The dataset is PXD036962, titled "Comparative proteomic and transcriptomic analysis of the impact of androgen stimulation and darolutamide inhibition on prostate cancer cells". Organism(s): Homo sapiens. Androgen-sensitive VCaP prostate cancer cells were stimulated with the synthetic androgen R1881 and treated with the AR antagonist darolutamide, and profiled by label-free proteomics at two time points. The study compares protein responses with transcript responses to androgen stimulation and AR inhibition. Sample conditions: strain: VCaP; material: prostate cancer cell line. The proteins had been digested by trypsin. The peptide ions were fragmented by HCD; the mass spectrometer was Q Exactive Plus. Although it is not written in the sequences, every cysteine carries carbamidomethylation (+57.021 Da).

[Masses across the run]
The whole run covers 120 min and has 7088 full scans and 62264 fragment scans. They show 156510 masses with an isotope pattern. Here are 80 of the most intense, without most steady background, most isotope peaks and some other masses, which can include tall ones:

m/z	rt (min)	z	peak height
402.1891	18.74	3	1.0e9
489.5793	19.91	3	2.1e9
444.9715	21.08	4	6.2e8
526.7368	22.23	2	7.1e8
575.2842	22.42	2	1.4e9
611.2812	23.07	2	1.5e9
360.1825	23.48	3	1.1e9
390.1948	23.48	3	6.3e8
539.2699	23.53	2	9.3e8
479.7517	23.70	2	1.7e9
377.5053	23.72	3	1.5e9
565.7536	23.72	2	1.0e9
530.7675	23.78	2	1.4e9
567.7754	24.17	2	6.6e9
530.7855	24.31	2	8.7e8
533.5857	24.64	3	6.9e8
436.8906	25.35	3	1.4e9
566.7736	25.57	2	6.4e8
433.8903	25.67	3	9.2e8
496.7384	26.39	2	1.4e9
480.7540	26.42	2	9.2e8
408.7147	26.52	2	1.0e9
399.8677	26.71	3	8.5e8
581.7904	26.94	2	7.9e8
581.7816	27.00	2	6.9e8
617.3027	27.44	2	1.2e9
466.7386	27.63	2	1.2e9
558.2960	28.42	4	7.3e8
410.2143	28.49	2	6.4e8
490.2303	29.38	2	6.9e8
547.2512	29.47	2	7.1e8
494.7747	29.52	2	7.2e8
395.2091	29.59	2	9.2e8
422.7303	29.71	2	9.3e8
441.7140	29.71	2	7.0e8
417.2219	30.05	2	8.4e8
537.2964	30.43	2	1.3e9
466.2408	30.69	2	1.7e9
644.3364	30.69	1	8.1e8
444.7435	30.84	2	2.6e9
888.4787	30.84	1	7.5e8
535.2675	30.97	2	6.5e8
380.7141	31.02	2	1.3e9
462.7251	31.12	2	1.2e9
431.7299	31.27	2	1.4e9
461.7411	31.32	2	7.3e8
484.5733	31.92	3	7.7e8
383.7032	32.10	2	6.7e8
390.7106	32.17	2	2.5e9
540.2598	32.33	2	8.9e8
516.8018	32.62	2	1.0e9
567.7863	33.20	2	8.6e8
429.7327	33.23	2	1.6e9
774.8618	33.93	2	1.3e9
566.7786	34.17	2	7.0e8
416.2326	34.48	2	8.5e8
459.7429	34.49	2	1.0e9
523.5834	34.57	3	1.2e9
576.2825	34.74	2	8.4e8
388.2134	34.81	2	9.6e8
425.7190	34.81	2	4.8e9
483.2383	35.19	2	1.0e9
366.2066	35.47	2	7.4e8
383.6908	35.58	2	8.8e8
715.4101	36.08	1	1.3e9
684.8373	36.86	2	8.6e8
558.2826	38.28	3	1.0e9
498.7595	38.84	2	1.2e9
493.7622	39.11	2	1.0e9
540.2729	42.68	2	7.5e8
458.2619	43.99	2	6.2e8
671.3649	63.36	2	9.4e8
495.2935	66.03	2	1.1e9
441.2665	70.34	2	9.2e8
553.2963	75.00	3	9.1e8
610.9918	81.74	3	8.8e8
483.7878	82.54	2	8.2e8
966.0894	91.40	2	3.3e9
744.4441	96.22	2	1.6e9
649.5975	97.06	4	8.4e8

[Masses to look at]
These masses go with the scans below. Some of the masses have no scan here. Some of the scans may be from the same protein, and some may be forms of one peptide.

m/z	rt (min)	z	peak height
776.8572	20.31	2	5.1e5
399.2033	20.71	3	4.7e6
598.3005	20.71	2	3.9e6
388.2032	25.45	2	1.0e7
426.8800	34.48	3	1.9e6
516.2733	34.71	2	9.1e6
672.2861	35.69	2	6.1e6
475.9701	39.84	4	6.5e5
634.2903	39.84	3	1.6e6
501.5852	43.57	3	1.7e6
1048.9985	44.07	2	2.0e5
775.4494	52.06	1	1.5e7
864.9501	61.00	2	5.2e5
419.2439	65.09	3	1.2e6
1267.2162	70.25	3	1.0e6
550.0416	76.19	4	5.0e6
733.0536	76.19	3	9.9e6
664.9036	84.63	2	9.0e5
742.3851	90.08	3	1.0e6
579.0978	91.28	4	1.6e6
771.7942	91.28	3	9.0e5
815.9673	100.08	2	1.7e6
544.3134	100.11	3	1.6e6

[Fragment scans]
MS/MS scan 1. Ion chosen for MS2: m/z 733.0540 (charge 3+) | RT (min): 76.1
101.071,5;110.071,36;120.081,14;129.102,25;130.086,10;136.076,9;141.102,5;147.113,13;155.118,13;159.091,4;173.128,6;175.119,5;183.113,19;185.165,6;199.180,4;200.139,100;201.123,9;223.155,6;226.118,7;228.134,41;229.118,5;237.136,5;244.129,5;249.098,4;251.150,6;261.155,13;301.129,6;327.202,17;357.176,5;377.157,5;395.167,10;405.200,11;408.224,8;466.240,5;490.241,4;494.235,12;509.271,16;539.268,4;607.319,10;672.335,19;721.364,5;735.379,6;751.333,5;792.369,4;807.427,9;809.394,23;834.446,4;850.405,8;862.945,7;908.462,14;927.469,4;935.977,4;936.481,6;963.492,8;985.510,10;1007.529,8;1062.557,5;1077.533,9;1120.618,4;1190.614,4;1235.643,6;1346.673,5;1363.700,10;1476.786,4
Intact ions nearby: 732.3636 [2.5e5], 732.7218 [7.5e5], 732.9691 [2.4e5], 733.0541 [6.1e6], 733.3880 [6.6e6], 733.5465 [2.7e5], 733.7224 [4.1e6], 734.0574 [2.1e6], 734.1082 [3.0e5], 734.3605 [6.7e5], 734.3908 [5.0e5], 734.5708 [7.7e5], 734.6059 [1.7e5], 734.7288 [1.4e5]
Peak annotations:
- 101.07: Q immonium
- 110.07: H immonium
- 120.08: F immonium
- 129.10: y1-H2O
- 130.09: y1-NH3
- 136.08: Y immonium
- 147.11: y1
- 200.14: a2
- 201.12: int(VE-CO)
- 223.16: int(HI-CO)
- 228.13: b2
- 229.12: int(VE)
- 237.14: int(VH)
- 244.13: y2-NH3
- 251.15: int(HI)
- 261.16: y2
- 301.13: int(HY)
- 327.20: b3
- 357.18: int(VEQ)
- 377.16: int(EQH-H2O)
- 395.17: int(EQH)
- 405.20: y6(2+)
- 408.22: y3
- 494.24: int(VEQH)
- 509.27: y4
- 539.27: b9(2+)
- 672.34: y5
- 721.36: b6
- 792.37: y6-NH3
- 807.43: y13(2+)
- 809.39: y6
- 834.45: b7
- 862.95: y14-NH3(2+)
- 908.46: y7
- 927.47: y15-NH3(2+)
- 935.98: y15(2+)
- 936.48: y15(2+) 13C
- 985.51: y16(2+)
- 1007.53: y8
- 1077.53: b9
- 1120.62: y9
- 1190.61: b10
- 1235.64: y10
- 1346.67: y11-NH3
- 1363.70: y11
- 1476.79: y12
Sequence: NLVEQHIQDIVVHYTFNK
Conf.: confident

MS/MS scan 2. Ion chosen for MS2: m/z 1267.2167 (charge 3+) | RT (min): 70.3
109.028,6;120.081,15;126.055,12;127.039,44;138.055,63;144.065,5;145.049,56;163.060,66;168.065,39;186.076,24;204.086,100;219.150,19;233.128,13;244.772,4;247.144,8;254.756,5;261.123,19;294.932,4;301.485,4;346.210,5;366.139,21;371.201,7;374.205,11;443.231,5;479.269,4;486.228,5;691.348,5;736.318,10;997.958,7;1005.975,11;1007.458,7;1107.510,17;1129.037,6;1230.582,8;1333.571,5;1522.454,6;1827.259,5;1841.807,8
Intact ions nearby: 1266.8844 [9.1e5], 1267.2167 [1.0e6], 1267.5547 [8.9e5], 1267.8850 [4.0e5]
Peak annotations:
- 120.08: F immonium
- 138.06: HexNAc fragment oxonium
- 144.07: HexNAc fragment oxonium
- 168.07: HexNAc-2H2O oxonium
- 186.08: HexNAc-H2O oxonium
- 204.09: HexNAc oxonium
- 219.15: a2
- 233.13: int(PY-CO)
- 247.14: b2
- 261.12: int(PY)
- 366.14: HexHexNAc oxonium
- 371.20: y3
- 374.21: int(PYI)
- 486.23: y4
- 691.35: int(PYISVM)
- 736.32: y6
- 1005.98: y18(2+)
- 1107.51: y10
- 1129.04: Y0(2+)
- 1230.58: Y1(2+)
Sequence: VFPYISVMVNN(HexNAc2Hex7)GSLSYDHSK as its M+2 isotope
Conf.: probable

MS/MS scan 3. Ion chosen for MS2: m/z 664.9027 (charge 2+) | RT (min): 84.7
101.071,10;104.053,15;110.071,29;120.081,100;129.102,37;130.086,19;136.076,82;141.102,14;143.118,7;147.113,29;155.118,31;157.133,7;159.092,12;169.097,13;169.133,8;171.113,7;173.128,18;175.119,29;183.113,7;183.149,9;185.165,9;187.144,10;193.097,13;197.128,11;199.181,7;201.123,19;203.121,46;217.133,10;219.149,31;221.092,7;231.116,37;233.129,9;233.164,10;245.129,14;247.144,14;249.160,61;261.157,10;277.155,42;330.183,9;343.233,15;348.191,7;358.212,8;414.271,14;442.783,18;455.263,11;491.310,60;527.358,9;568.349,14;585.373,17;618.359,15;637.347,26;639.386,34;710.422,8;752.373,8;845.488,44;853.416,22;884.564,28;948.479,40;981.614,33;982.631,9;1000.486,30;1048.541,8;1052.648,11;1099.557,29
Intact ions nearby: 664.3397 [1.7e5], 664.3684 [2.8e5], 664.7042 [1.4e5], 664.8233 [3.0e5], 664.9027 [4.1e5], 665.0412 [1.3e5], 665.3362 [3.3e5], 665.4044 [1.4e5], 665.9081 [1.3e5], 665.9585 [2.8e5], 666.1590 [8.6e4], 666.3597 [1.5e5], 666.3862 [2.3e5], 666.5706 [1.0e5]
Peak annotations:
- 120.08: F immonium
- 129.10: y1-H2O
- 130.09: y1-NH3
- 136.08: Y immonium
- 147.11: y1
- 249.16: a2
- 277.16: b2
- 330.18: b3-H2O
- 343.23: y3
- 348.19: b3
- 358.21: int(PFI)
- 414.27: y4
- 442.78: y8(2+)
- 455.26: int(PPFI)
- 491.31: y9(2+)
- 527.36: y5
- 568.35: int(PPFIL)
- 639.39: int(PPFILA)
- 884.56: y8
- 981.61: y9
- 1052.65: y10
Sequence: LYAPPFILAPVK
Conf.: confident

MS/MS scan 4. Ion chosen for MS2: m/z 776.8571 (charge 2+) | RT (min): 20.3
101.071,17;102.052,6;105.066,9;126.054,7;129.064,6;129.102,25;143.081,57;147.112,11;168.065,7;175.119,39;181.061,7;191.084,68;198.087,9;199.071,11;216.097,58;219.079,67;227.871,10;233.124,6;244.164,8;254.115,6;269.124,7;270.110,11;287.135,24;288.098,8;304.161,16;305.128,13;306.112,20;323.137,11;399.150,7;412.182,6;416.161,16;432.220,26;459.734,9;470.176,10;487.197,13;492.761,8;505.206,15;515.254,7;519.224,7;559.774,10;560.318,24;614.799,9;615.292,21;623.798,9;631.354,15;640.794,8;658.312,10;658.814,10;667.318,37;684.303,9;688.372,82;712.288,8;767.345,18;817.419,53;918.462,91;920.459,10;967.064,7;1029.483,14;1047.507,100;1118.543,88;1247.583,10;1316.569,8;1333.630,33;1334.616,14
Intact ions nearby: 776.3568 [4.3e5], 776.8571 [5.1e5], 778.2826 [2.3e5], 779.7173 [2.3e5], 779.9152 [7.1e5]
Peak annotations:
- 101.07: Q immonium
- 129.06: int(GA)
- 175.12: y1
- 191.08: a2
- 198.09: int(SQ-H2O)
- 216.10: int(SQ)
- 219.08: b2
- 287.14: y2-NH3
- 288.10: b3-H2O
- 304.16: y2
- 306.11: b3
- 416.16: b4-H2O
- 432.22: y3
- 459.73: y8(2+)
- 487.20: b5-H2O
- 505.21: b5
- 515.25: y9-H2O(2+)
- 559.77: y10(2+)
- 560.32: y4
- 614.80: y11-H2O(2+)
- 615.29: y11-NH3(2+)
- 623.80: y11(2+)
- 631.35: y5
- 658.31: y12-H2O(2+)
- 658.81: y12-H2O(2+) 13C
- 667.32: y12(2+)
- 688.37: y6
- 767.35: precursor-H2O(2+)
- 817.42: y7
- 918.46: y8
- 1029.48: y9-H2O
- 1047.51: y9
- 1118.54: y10
- 1333.63: y12
Sequence: SMSQAETEGAKQER as its M+1 isotope
Conf.: confident

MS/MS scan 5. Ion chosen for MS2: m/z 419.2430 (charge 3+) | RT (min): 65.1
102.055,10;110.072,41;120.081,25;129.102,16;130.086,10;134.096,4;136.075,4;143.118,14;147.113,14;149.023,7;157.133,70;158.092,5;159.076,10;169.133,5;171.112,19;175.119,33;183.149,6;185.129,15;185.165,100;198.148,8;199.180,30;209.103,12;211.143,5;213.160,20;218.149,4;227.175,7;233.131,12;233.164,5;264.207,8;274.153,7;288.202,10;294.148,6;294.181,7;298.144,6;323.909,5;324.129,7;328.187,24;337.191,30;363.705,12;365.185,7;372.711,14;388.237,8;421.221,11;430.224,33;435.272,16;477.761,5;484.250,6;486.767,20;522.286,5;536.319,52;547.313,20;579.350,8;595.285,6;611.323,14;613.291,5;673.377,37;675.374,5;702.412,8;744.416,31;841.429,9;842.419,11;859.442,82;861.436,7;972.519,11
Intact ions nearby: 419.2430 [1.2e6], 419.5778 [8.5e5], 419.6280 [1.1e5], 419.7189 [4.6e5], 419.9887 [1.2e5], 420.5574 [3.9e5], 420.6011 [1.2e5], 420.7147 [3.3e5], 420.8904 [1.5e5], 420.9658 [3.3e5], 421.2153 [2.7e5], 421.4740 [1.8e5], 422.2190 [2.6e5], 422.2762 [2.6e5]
Peak annotations:
- 120.08: F immonium
- 129.10: y1-H2O
- 130.09: y1-NH3
- 136.08: Y immonium
- 147.11: y1
- 185.17: a2
- 213.16: b2
- 294.18: y2
- 421.22: y7-H2O(2+)
- 430.22: y7(2+)
- 522.29: y9(2+)
- 702.41: b7
- 841.43: y7-H2O
- 842.42: y7-NH3
- 859.44: y7
Sequence: LVLAAFSPYFK
Conf.: possible

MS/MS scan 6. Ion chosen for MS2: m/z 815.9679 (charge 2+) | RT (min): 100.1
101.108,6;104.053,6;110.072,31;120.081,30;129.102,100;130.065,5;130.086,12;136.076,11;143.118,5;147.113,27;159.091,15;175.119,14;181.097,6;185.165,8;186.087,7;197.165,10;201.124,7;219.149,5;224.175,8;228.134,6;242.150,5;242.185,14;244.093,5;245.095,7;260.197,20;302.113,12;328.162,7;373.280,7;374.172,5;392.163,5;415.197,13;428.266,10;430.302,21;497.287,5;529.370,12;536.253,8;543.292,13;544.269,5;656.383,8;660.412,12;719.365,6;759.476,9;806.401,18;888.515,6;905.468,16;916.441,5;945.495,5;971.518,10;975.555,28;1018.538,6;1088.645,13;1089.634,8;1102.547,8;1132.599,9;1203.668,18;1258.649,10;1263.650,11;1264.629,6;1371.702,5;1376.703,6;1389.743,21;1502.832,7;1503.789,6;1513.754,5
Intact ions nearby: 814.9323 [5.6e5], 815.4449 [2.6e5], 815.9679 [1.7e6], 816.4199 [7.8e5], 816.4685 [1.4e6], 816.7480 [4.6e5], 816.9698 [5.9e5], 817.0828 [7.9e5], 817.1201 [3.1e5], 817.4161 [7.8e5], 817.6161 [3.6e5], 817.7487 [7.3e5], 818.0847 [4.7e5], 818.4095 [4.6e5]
Peak annotations:
- 101.11: a1
- 104.05: M immonium
- 129.10: y1-H2O
- 130.09: y1-NH3
- 147.11: y1
- 159.09: W immonium
- 201.12: int(IS)
- 224.18: b2-H2O
- 242.19: b2
- 260.20: y2
- 302.11: int(WD)
- 373.28: y3
- 415.20: int(LWD)
- 428.27: b3
- 430.30: y4
- 529.37: y5
- 543.29: b4
- 656.38: b5
- 660.41: y6
- 759.48: y7
- 888.52: y8
- 971.52: b8
- 975.56: y9
- 1088.65: y10
- 1203.67: y11
- 1258.65: b11
- 1389.74: y12
- 1502.83: y13
Sequence: KLWDISEVMVGLLK
Conf.: confident

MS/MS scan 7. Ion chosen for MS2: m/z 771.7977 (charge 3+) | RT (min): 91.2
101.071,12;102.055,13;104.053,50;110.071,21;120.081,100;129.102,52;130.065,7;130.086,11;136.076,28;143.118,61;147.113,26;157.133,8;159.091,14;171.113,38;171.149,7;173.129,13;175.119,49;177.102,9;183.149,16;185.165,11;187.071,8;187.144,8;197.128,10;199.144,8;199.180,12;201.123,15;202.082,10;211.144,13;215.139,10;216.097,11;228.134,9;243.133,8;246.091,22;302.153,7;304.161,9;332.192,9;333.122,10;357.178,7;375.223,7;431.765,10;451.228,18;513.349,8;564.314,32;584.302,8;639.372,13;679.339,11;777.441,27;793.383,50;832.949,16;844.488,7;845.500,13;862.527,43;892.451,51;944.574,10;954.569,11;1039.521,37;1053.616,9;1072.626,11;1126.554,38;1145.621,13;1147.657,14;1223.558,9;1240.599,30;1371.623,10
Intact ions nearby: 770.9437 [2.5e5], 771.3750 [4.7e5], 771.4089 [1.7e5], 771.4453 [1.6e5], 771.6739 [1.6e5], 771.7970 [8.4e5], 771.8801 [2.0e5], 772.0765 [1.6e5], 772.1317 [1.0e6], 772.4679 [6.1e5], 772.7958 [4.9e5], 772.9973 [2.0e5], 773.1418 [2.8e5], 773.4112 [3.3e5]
Peak annotations:
- 101.07: Q immonium
- 102.06: E immonium
- 110.07: H immonium
- 175.12: y1
- 431.77: y7(2+)
- 845.50: y7-NH3
- 862.53: y7
- 954.57: b9
- 1053.62: b10
- 1072.63: y9-H2O
- 1147.66: y10
Sequence: KLAQTLGLEVLGDIPLHLNIR
Conf.: probable

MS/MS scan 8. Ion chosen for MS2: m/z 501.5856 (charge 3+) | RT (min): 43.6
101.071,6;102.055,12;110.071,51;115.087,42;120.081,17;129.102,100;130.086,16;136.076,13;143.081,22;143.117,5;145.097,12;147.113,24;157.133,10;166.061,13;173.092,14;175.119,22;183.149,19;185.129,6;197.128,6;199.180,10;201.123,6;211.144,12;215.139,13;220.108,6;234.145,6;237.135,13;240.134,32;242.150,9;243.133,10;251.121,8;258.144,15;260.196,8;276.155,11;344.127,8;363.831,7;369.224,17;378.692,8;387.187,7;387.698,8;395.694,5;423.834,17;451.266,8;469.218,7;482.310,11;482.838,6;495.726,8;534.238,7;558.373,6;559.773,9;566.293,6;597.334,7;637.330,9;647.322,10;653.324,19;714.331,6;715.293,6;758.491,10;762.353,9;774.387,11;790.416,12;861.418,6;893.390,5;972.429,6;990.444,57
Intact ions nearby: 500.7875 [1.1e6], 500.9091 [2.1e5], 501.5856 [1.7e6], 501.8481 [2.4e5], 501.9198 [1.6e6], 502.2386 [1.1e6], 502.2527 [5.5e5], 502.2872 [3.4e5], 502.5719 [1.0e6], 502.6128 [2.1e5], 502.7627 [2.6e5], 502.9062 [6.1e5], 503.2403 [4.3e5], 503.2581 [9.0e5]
Peak annotations:
- 102.06: E immonium
- 115.09: a2
- 129.10: y1-H2O
- 130.09: y1-NH3
- 143.08: b2
- 147.11: y1
- 258.14: y2-H2O
- 276.16: y2
- 344.13: int(PMD)
- 387.19: y3-H2O
- 495.73: y8(2+)
- 534.24: y4
- 559.77: y9(2+)
- 647.32: y5
- 715.29: int(PMDLEE)
- 762.35: y6
- 893.39: y7
- 972.43: y8-H2O
- 990.44: y8
Sequence: AALEKPMDLEEEK
Conf.: confident

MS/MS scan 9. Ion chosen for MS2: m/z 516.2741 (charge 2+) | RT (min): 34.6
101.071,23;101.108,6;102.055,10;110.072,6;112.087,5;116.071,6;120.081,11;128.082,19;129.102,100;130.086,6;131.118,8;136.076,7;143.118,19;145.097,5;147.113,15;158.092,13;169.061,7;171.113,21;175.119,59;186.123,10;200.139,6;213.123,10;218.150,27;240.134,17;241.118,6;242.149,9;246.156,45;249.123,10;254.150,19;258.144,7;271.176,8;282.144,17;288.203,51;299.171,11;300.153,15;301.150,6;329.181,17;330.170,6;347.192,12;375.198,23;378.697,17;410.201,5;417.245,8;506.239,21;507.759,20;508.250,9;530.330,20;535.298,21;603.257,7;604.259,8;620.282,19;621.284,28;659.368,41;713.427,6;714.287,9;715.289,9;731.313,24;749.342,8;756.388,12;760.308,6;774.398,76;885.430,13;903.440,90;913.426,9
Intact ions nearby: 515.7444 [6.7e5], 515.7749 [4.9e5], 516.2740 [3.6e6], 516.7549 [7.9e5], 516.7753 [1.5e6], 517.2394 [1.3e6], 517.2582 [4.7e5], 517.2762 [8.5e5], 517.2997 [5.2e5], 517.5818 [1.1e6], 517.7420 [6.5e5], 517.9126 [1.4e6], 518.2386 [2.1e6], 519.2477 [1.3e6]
Peak annotations:
- 101.11: a1
- 102.06: E immonium
- 112.09: R-NH3 immonium
- 158.09: y1-NH3
- 175.12: y1
- 240.13: b2-H2O
- 241.12: b2-NH3
- 258.14: b2
- 271.18: y2-NH3
- 288.20: y2
- 378.70: y6-H2O(2+)
- 417.25: y3
- 507.76: precursor-NH3(2+)
- 530.33: y4
- 659.37: y5
- 756.39: y6-H2O
- 774.40: y6
- 885.43: y7-H2O
- 903.44: y7
Sequence: KEDELELR
Conf.: confident

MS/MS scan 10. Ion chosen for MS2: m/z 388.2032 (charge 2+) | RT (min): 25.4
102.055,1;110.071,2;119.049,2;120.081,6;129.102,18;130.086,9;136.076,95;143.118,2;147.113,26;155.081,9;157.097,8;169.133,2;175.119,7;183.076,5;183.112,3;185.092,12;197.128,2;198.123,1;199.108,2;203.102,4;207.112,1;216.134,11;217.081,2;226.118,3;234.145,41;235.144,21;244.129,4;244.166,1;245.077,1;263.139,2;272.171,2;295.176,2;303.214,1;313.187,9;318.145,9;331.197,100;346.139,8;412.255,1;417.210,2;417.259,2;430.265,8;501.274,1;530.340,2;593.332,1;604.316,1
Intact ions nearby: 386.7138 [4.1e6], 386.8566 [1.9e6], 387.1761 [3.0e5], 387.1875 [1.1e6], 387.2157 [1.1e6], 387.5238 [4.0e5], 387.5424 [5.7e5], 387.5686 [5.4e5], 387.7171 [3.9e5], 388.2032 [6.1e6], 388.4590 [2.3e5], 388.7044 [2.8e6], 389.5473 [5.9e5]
Peak annotations:
- 129.10: a2
- 130.09: y1-NH3
- 147.11: y1
- 157.10: b2
- 185.09: int(SP)
- 216.13: a3
- 226.12: b3-H2O
- 244.13: b3
- 244.17: y2
- 313.19: y3-H2O
- 331.20: y3
Sequence: GVSSNSPK
Conf.: possible

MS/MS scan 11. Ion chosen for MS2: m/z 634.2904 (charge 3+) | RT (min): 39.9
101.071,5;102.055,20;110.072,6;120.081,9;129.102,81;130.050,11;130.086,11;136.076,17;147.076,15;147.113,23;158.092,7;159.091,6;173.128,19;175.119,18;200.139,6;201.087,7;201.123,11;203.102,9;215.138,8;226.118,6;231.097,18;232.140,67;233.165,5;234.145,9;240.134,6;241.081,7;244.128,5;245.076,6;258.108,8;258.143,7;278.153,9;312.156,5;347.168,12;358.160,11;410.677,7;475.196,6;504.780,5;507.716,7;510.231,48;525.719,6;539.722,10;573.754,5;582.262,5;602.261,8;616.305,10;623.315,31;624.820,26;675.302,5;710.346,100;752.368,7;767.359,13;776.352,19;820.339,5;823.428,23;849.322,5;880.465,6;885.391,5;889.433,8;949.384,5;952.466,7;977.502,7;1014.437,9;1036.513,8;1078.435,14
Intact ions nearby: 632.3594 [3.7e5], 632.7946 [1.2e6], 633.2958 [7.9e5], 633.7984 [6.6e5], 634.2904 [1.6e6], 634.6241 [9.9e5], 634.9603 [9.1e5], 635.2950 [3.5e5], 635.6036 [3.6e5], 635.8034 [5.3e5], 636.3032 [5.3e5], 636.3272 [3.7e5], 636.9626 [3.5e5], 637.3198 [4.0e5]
Peak annotations:
- 102.06: E immonium
- 136.08: Y immonium
- 158.09: y1-NH3
- 173.13: int(IS-CO)
- 175.12: y1
- 200.14: b2
- 201.12: int(IS)
- 232.14: y2
- 244.13: int(KD)
- 245.08: int(DE)
- 312.16: y5(2+)
- 347.17: y3
- 410.68: b7(2+)
- 475.20: b8(2+)
- 510.23: y4
- 539.72: b9(2+)
- 623.32: y5
- 710.35: y6
- 820.34: b7
- 823.43: y7
- 885.39: b8-CH4SO
- 949.38: b8
- 952.47: y8
- 1014.44: b9-CH4SO
- 1078.44: b9
Sequence: AKKDDM(ox)DEEISIYDGR
Conf.: confident

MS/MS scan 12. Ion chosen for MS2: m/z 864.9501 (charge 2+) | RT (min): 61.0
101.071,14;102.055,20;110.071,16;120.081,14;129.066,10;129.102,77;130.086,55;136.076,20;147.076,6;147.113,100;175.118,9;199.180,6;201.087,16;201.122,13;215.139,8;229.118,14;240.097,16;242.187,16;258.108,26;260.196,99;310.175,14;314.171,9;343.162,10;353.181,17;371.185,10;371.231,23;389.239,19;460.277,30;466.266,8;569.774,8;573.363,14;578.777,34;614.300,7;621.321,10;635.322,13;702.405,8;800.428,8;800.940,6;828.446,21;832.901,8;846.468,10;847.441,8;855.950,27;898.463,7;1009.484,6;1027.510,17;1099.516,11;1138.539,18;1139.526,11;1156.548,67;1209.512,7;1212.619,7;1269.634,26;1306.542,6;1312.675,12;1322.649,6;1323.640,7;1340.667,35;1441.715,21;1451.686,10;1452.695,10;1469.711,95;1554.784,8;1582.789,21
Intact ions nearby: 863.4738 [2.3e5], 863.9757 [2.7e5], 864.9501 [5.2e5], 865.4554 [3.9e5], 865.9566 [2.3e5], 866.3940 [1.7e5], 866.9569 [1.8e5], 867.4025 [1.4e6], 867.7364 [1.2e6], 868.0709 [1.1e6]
Peak annotations:
- 101.07: Q immonium
- 102.06: a1
- 129.10: y1-H2O
- 130.09: y1-NH3
- 147.11: y1
- 201.09: int(AE)
- 240.10: b2-H2O
- 242.19: y2-H2O
- 258.11: b2
- 260.20: y2
- 314.17: int(EIA)
- 353.18: b3-H2O
- 371.23: y3-H2O
- 389.24: y3
- 460.28: y4
- 466.27: b4-H2O
- 569.77: b9-H2O(2+)
- 573.36: y5
- 578.78: b9(2+)
- 635.32: b10(2+)
- 702.41: y6
- 800.43: y13(2+)
- 855.95: precursor-H2O(2+)
- 898.46: b7
- 1009.48: b8-H2O
- 1027.51: b8
- 1138.54: b9-H2O
- 1139.53: b9-NH3
- 1156.55: b9
- 1269.63: b10
- 1312.68: a11
- 1322.65: b11-H2O
- 1323.64: b11-NH3
- 1340.67: b11
- 1441.72: a12
- 1451.69: b12-H2O
- 1452.70: b12-NH3
- 1469.71: b12
- 1582.79: b13
Sequence: EQLLEREEEIAELK
Conf.: probable

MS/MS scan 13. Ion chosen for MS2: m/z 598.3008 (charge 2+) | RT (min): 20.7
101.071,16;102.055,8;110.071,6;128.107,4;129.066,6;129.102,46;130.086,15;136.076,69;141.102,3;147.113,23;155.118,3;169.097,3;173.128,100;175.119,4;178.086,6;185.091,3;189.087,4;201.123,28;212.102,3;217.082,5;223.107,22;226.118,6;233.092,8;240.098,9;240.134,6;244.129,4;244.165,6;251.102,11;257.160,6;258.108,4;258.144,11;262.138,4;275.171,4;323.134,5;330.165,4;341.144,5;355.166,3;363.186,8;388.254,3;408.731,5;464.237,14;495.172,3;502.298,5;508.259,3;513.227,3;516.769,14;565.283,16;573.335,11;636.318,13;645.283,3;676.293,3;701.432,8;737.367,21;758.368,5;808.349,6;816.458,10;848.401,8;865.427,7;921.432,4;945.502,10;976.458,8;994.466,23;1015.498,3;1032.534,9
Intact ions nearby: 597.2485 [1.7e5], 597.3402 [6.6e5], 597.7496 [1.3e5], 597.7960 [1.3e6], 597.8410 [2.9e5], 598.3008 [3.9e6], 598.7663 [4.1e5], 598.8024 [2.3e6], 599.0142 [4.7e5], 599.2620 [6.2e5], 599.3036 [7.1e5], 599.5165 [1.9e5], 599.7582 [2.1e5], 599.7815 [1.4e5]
Peak annotations:
- 101.07: Q immonium
- 102.06: E immonium
- 129.10: y1-H2O
- 130.09: y1-NH3
- 136.08: Y immonium
- 147.11: y1
- 223.11: a2
- 233.09: b2-H2O
- 251.10: b2
- 257.16: y2-H2O
- 258.14: y2-NH3
- 275.17: y2
- 388.25: y3
- 408.73: y7(2+)
- 495.17: b4
- 502.30: y4
- 508.26: y9-NH3(2+)
- 516.77: y9(2+)
- 573.34: y5
- 676.29: b6-H2O
- 701.43: y6
- 808.35: b7
- 816.46: y7
- 921.43: b8
- 945.50: y8
- 1015.50: y9-NH3
- 1032.53: y9
Sequence: YSEDKANLQK
Conf.: confident

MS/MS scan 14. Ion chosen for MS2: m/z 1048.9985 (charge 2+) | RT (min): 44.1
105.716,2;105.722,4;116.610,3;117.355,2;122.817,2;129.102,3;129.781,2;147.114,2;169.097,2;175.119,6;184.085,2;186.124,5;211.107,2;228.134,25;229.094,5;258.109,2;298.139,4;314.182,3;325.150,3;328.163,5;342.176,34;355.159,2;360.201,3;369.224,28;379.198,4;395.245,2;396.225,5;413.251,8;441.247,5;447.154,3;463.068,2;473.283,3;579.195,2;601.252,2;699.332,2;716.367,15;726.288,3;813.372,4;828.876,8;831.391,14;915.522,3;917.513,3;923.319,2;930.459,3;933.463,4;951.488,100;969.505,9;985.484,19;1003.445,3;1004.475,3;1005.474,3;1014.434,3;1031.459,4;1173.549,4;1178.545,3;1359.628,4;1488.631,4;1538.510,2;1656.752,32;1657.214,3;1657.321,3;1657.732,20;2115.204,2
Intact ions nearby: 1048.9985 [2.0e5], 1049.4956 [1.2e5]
Peak annotations:
- 175.12: y1
- 211.11: b2-NH3
- 228.13: b2
- 258.11: int(AEG)
- 298.14: int(PAE)
- 314.18: a3
- 325.15: b3-NH3
- 328.16: int(NNV)
- 342.18: b3
- 355.16: int(PAEG)
- 360.20: y3
- 413.25: a4
- 441.25: b4
- 473.28: y4
- 699.33: y6-NH3
- 716.37: y6
- 813.37: y7-H2O
- 828.88: y15(2+)
- 831.39: y7
- 930.46: y8
- 1173.55: y10
- 1359.63: y12
- 1488.63: y13
- 1656.75: y15
Sequence: INNVPAEGENEVN(deam)NELANR
Conf.: confident

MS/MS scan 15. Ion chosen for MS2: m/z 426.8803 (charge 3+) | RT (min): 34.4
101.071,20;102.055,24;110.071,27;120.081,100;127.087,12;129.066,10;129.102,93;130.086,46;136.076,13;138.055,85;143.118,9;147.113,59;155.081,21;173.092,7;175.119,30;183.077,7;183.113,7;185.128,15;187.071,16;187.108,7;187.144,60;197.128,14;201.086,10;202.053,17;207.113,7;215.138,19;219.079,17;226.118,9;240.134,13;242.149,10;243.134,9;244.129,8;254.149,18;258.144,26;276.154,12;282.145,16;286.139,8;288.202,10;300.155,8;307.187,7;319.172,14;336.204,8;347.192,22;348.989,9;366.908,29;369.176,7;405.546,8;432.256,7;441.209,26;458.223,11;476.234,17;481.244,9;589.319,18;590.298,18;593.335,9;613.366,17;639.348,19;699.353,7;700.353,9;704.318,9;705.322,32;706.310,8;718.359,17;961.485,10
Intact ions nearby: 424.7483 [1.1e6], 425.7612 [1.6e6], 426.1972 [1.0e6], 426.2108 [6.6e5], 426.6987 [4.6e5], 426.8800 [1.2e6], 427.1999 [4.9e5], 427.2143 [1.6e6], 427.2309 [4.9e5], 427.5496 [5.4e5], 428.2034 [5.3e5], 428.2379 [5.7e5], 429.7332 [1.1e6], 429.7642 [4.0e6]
Peak annotations:
- 102.06: E immonium
- 129.10: y1-H2O
- 130.09: y1-NH3
- 147.11: y1
- 155.08: b2-CH4SO
- 219.08: b2
- 254.15: b3-CH4SO
- 258.14: y2-H2O
- 276.15: y2
- 347.19: y3
- 369.18: b4-CH4SO
- 405.55: precursor-CH4SO(3+)
- 458.22: y4-H2O
- 476.23: y4
- 481.24: y8(2+)
- 589.32: y5
- 700.35: y6-H2O
- 718.36: y6
- 961.49: y8
Sequence: AM(ox)VDKELEAEK
Conf.: confident

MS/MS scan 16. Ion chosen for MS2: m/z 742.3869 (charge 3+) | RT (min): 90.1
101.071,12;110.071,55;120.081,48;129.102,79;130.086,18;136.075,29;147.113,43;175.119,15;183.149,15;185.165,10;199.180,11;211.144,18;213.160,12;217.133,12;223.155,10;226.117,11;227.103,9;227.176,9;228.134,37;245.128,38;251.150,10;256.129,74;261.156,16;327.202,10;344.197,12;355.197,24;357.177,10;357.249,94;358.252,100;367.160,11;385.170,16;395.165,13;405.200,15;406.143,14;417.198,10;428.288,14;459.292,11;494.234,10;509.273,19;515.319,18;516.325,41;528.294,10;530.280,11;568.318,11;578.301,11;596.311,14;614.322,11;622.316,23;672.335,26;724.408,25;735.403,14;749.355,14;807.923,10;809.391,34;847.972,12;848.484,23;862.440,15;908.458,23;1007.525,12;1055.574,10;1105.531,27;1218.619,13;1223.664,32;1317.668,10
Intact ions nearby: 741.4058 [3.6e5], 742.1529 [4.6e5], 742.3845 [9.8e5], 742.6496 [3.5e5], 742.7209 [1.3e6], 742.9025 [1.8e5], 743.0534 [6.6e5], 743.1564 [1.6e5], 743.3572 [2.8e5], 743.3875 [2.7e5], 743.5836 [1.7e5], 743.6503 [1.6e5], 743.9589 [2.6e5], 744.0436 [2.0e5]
Compared with scan 1, the neutral mass is about 28.00 Da heavier. Recurring here: scan 1's y1, y2, y4, y5, y6, y6(2+), y7 and y8. Moved by the same mass: that scan's b2 to 256.13, b3 to 355.20, b6 to 749.36, b7 to 862.44, b9 to 1105.53.
Peak annotations:
- 101.07: Q immonium
- 110.07: H immonium
- 120.08: F immonium
- 129.10: y1-H2O
- 130.09: y1-NH3
- 136.08: Y immonium
- 147.11: y1
- 228.13: a2
- 256.13: b2
- 261.16: y2
- 327.20: a3
- 355.20: b3
- 357.18: int(VEQ)
- 395.17: int(EQH)
- 405.20: y6(2+)
- 494.23: int(VEQH)
- 509.27: y4
- 672.34: y5
- 749.36: b6
- 809.39: y6
- 862.44: b7
- 908.46: y7
- 1007.53: y8
- 1105.53: b9
- 1218.62: b10
- 1317.67: b11
Sequence: (fo)-NLVEQHIQDIVVHYTFNK
Conf.: likely

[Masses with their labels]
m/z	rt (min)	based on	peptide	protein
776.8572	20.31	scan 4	SMSQAETEGAKQER as its M+1 isotope	GCC2
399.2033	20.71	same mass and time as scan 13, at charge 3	YSEDKANLQK	GCC2
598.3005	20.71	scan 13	YSEDKANLQK	GCC2
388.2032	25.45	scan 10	GVSSNSPK (uncertain)	-
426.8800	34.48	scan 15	AM(ox)VDKELEAEK	GCC2
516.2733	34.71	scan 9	KEDELELR	SH3RF1
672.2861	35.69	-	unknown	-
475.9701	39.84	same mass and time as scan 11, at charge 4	AKKDDM(ox)DEEISIYDGR	CLGN
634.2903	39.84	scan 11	AKKDDM(ox)DEEISIYDGR	CLGN
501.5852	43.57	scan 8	AALEKPMDLEEEK	CLGN
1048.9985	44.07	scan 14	INNVPAEGENEVN(deam)NELANR	CYRIB
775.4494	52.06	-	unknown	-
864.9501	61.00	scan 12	EQLLEREEEIAELK	PPFIA1 (or a close relative)
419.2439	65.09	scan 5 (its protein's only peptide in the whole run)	LVLAAFSPYFK (only a guess)	KBTBD12, if the peptide is right (rests on one peptide)
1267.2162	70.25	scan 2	VFPYISVMVNN(HexNAc2Hex7)GSLSYDHSK as its M+2 isotope	LMAN2
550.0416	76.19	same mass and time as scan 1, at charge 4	NLVEQHIQDIVVHYTFNK	RPN1
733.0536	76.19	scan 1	NLVEQHIQDIVVHYTFNK	RPN1
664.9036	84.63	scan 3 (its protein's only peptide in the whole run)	LYAPPFILAPVK	MED13 (rests on one peptide)
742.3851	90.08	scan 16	(fo)-NLVEQHIQDIVVHYTFNK (uncertain)	RPN1, if the peptide is right
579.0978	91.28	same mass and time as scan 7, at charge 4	KLAQTLGLEVLGDIPLHLNIR	NUBPL
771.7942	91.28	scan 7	KLAQTLGLEVLGDIPLHLNIR	NUBPL
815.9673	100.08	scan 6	KLWDISEVMVGLLK	RDH14
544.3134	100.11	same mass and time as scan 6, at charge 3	KLWDISEVMVGLLK	RDH14

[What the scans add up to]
- Scans 4, 13 and 15: 3 peptides of GRIP and coiled-coil domain-containing protein 2 (GCC2, Q8IWJ2). These scans cover residues 145-154, 1097-1107 and 1338-1351 of its 1684 residues.
- Scans 8 and 11: 2 peptides of Calmegin (CLGN, O14967). These scans cover residues 79-94 and 528-540 of its 610 residues.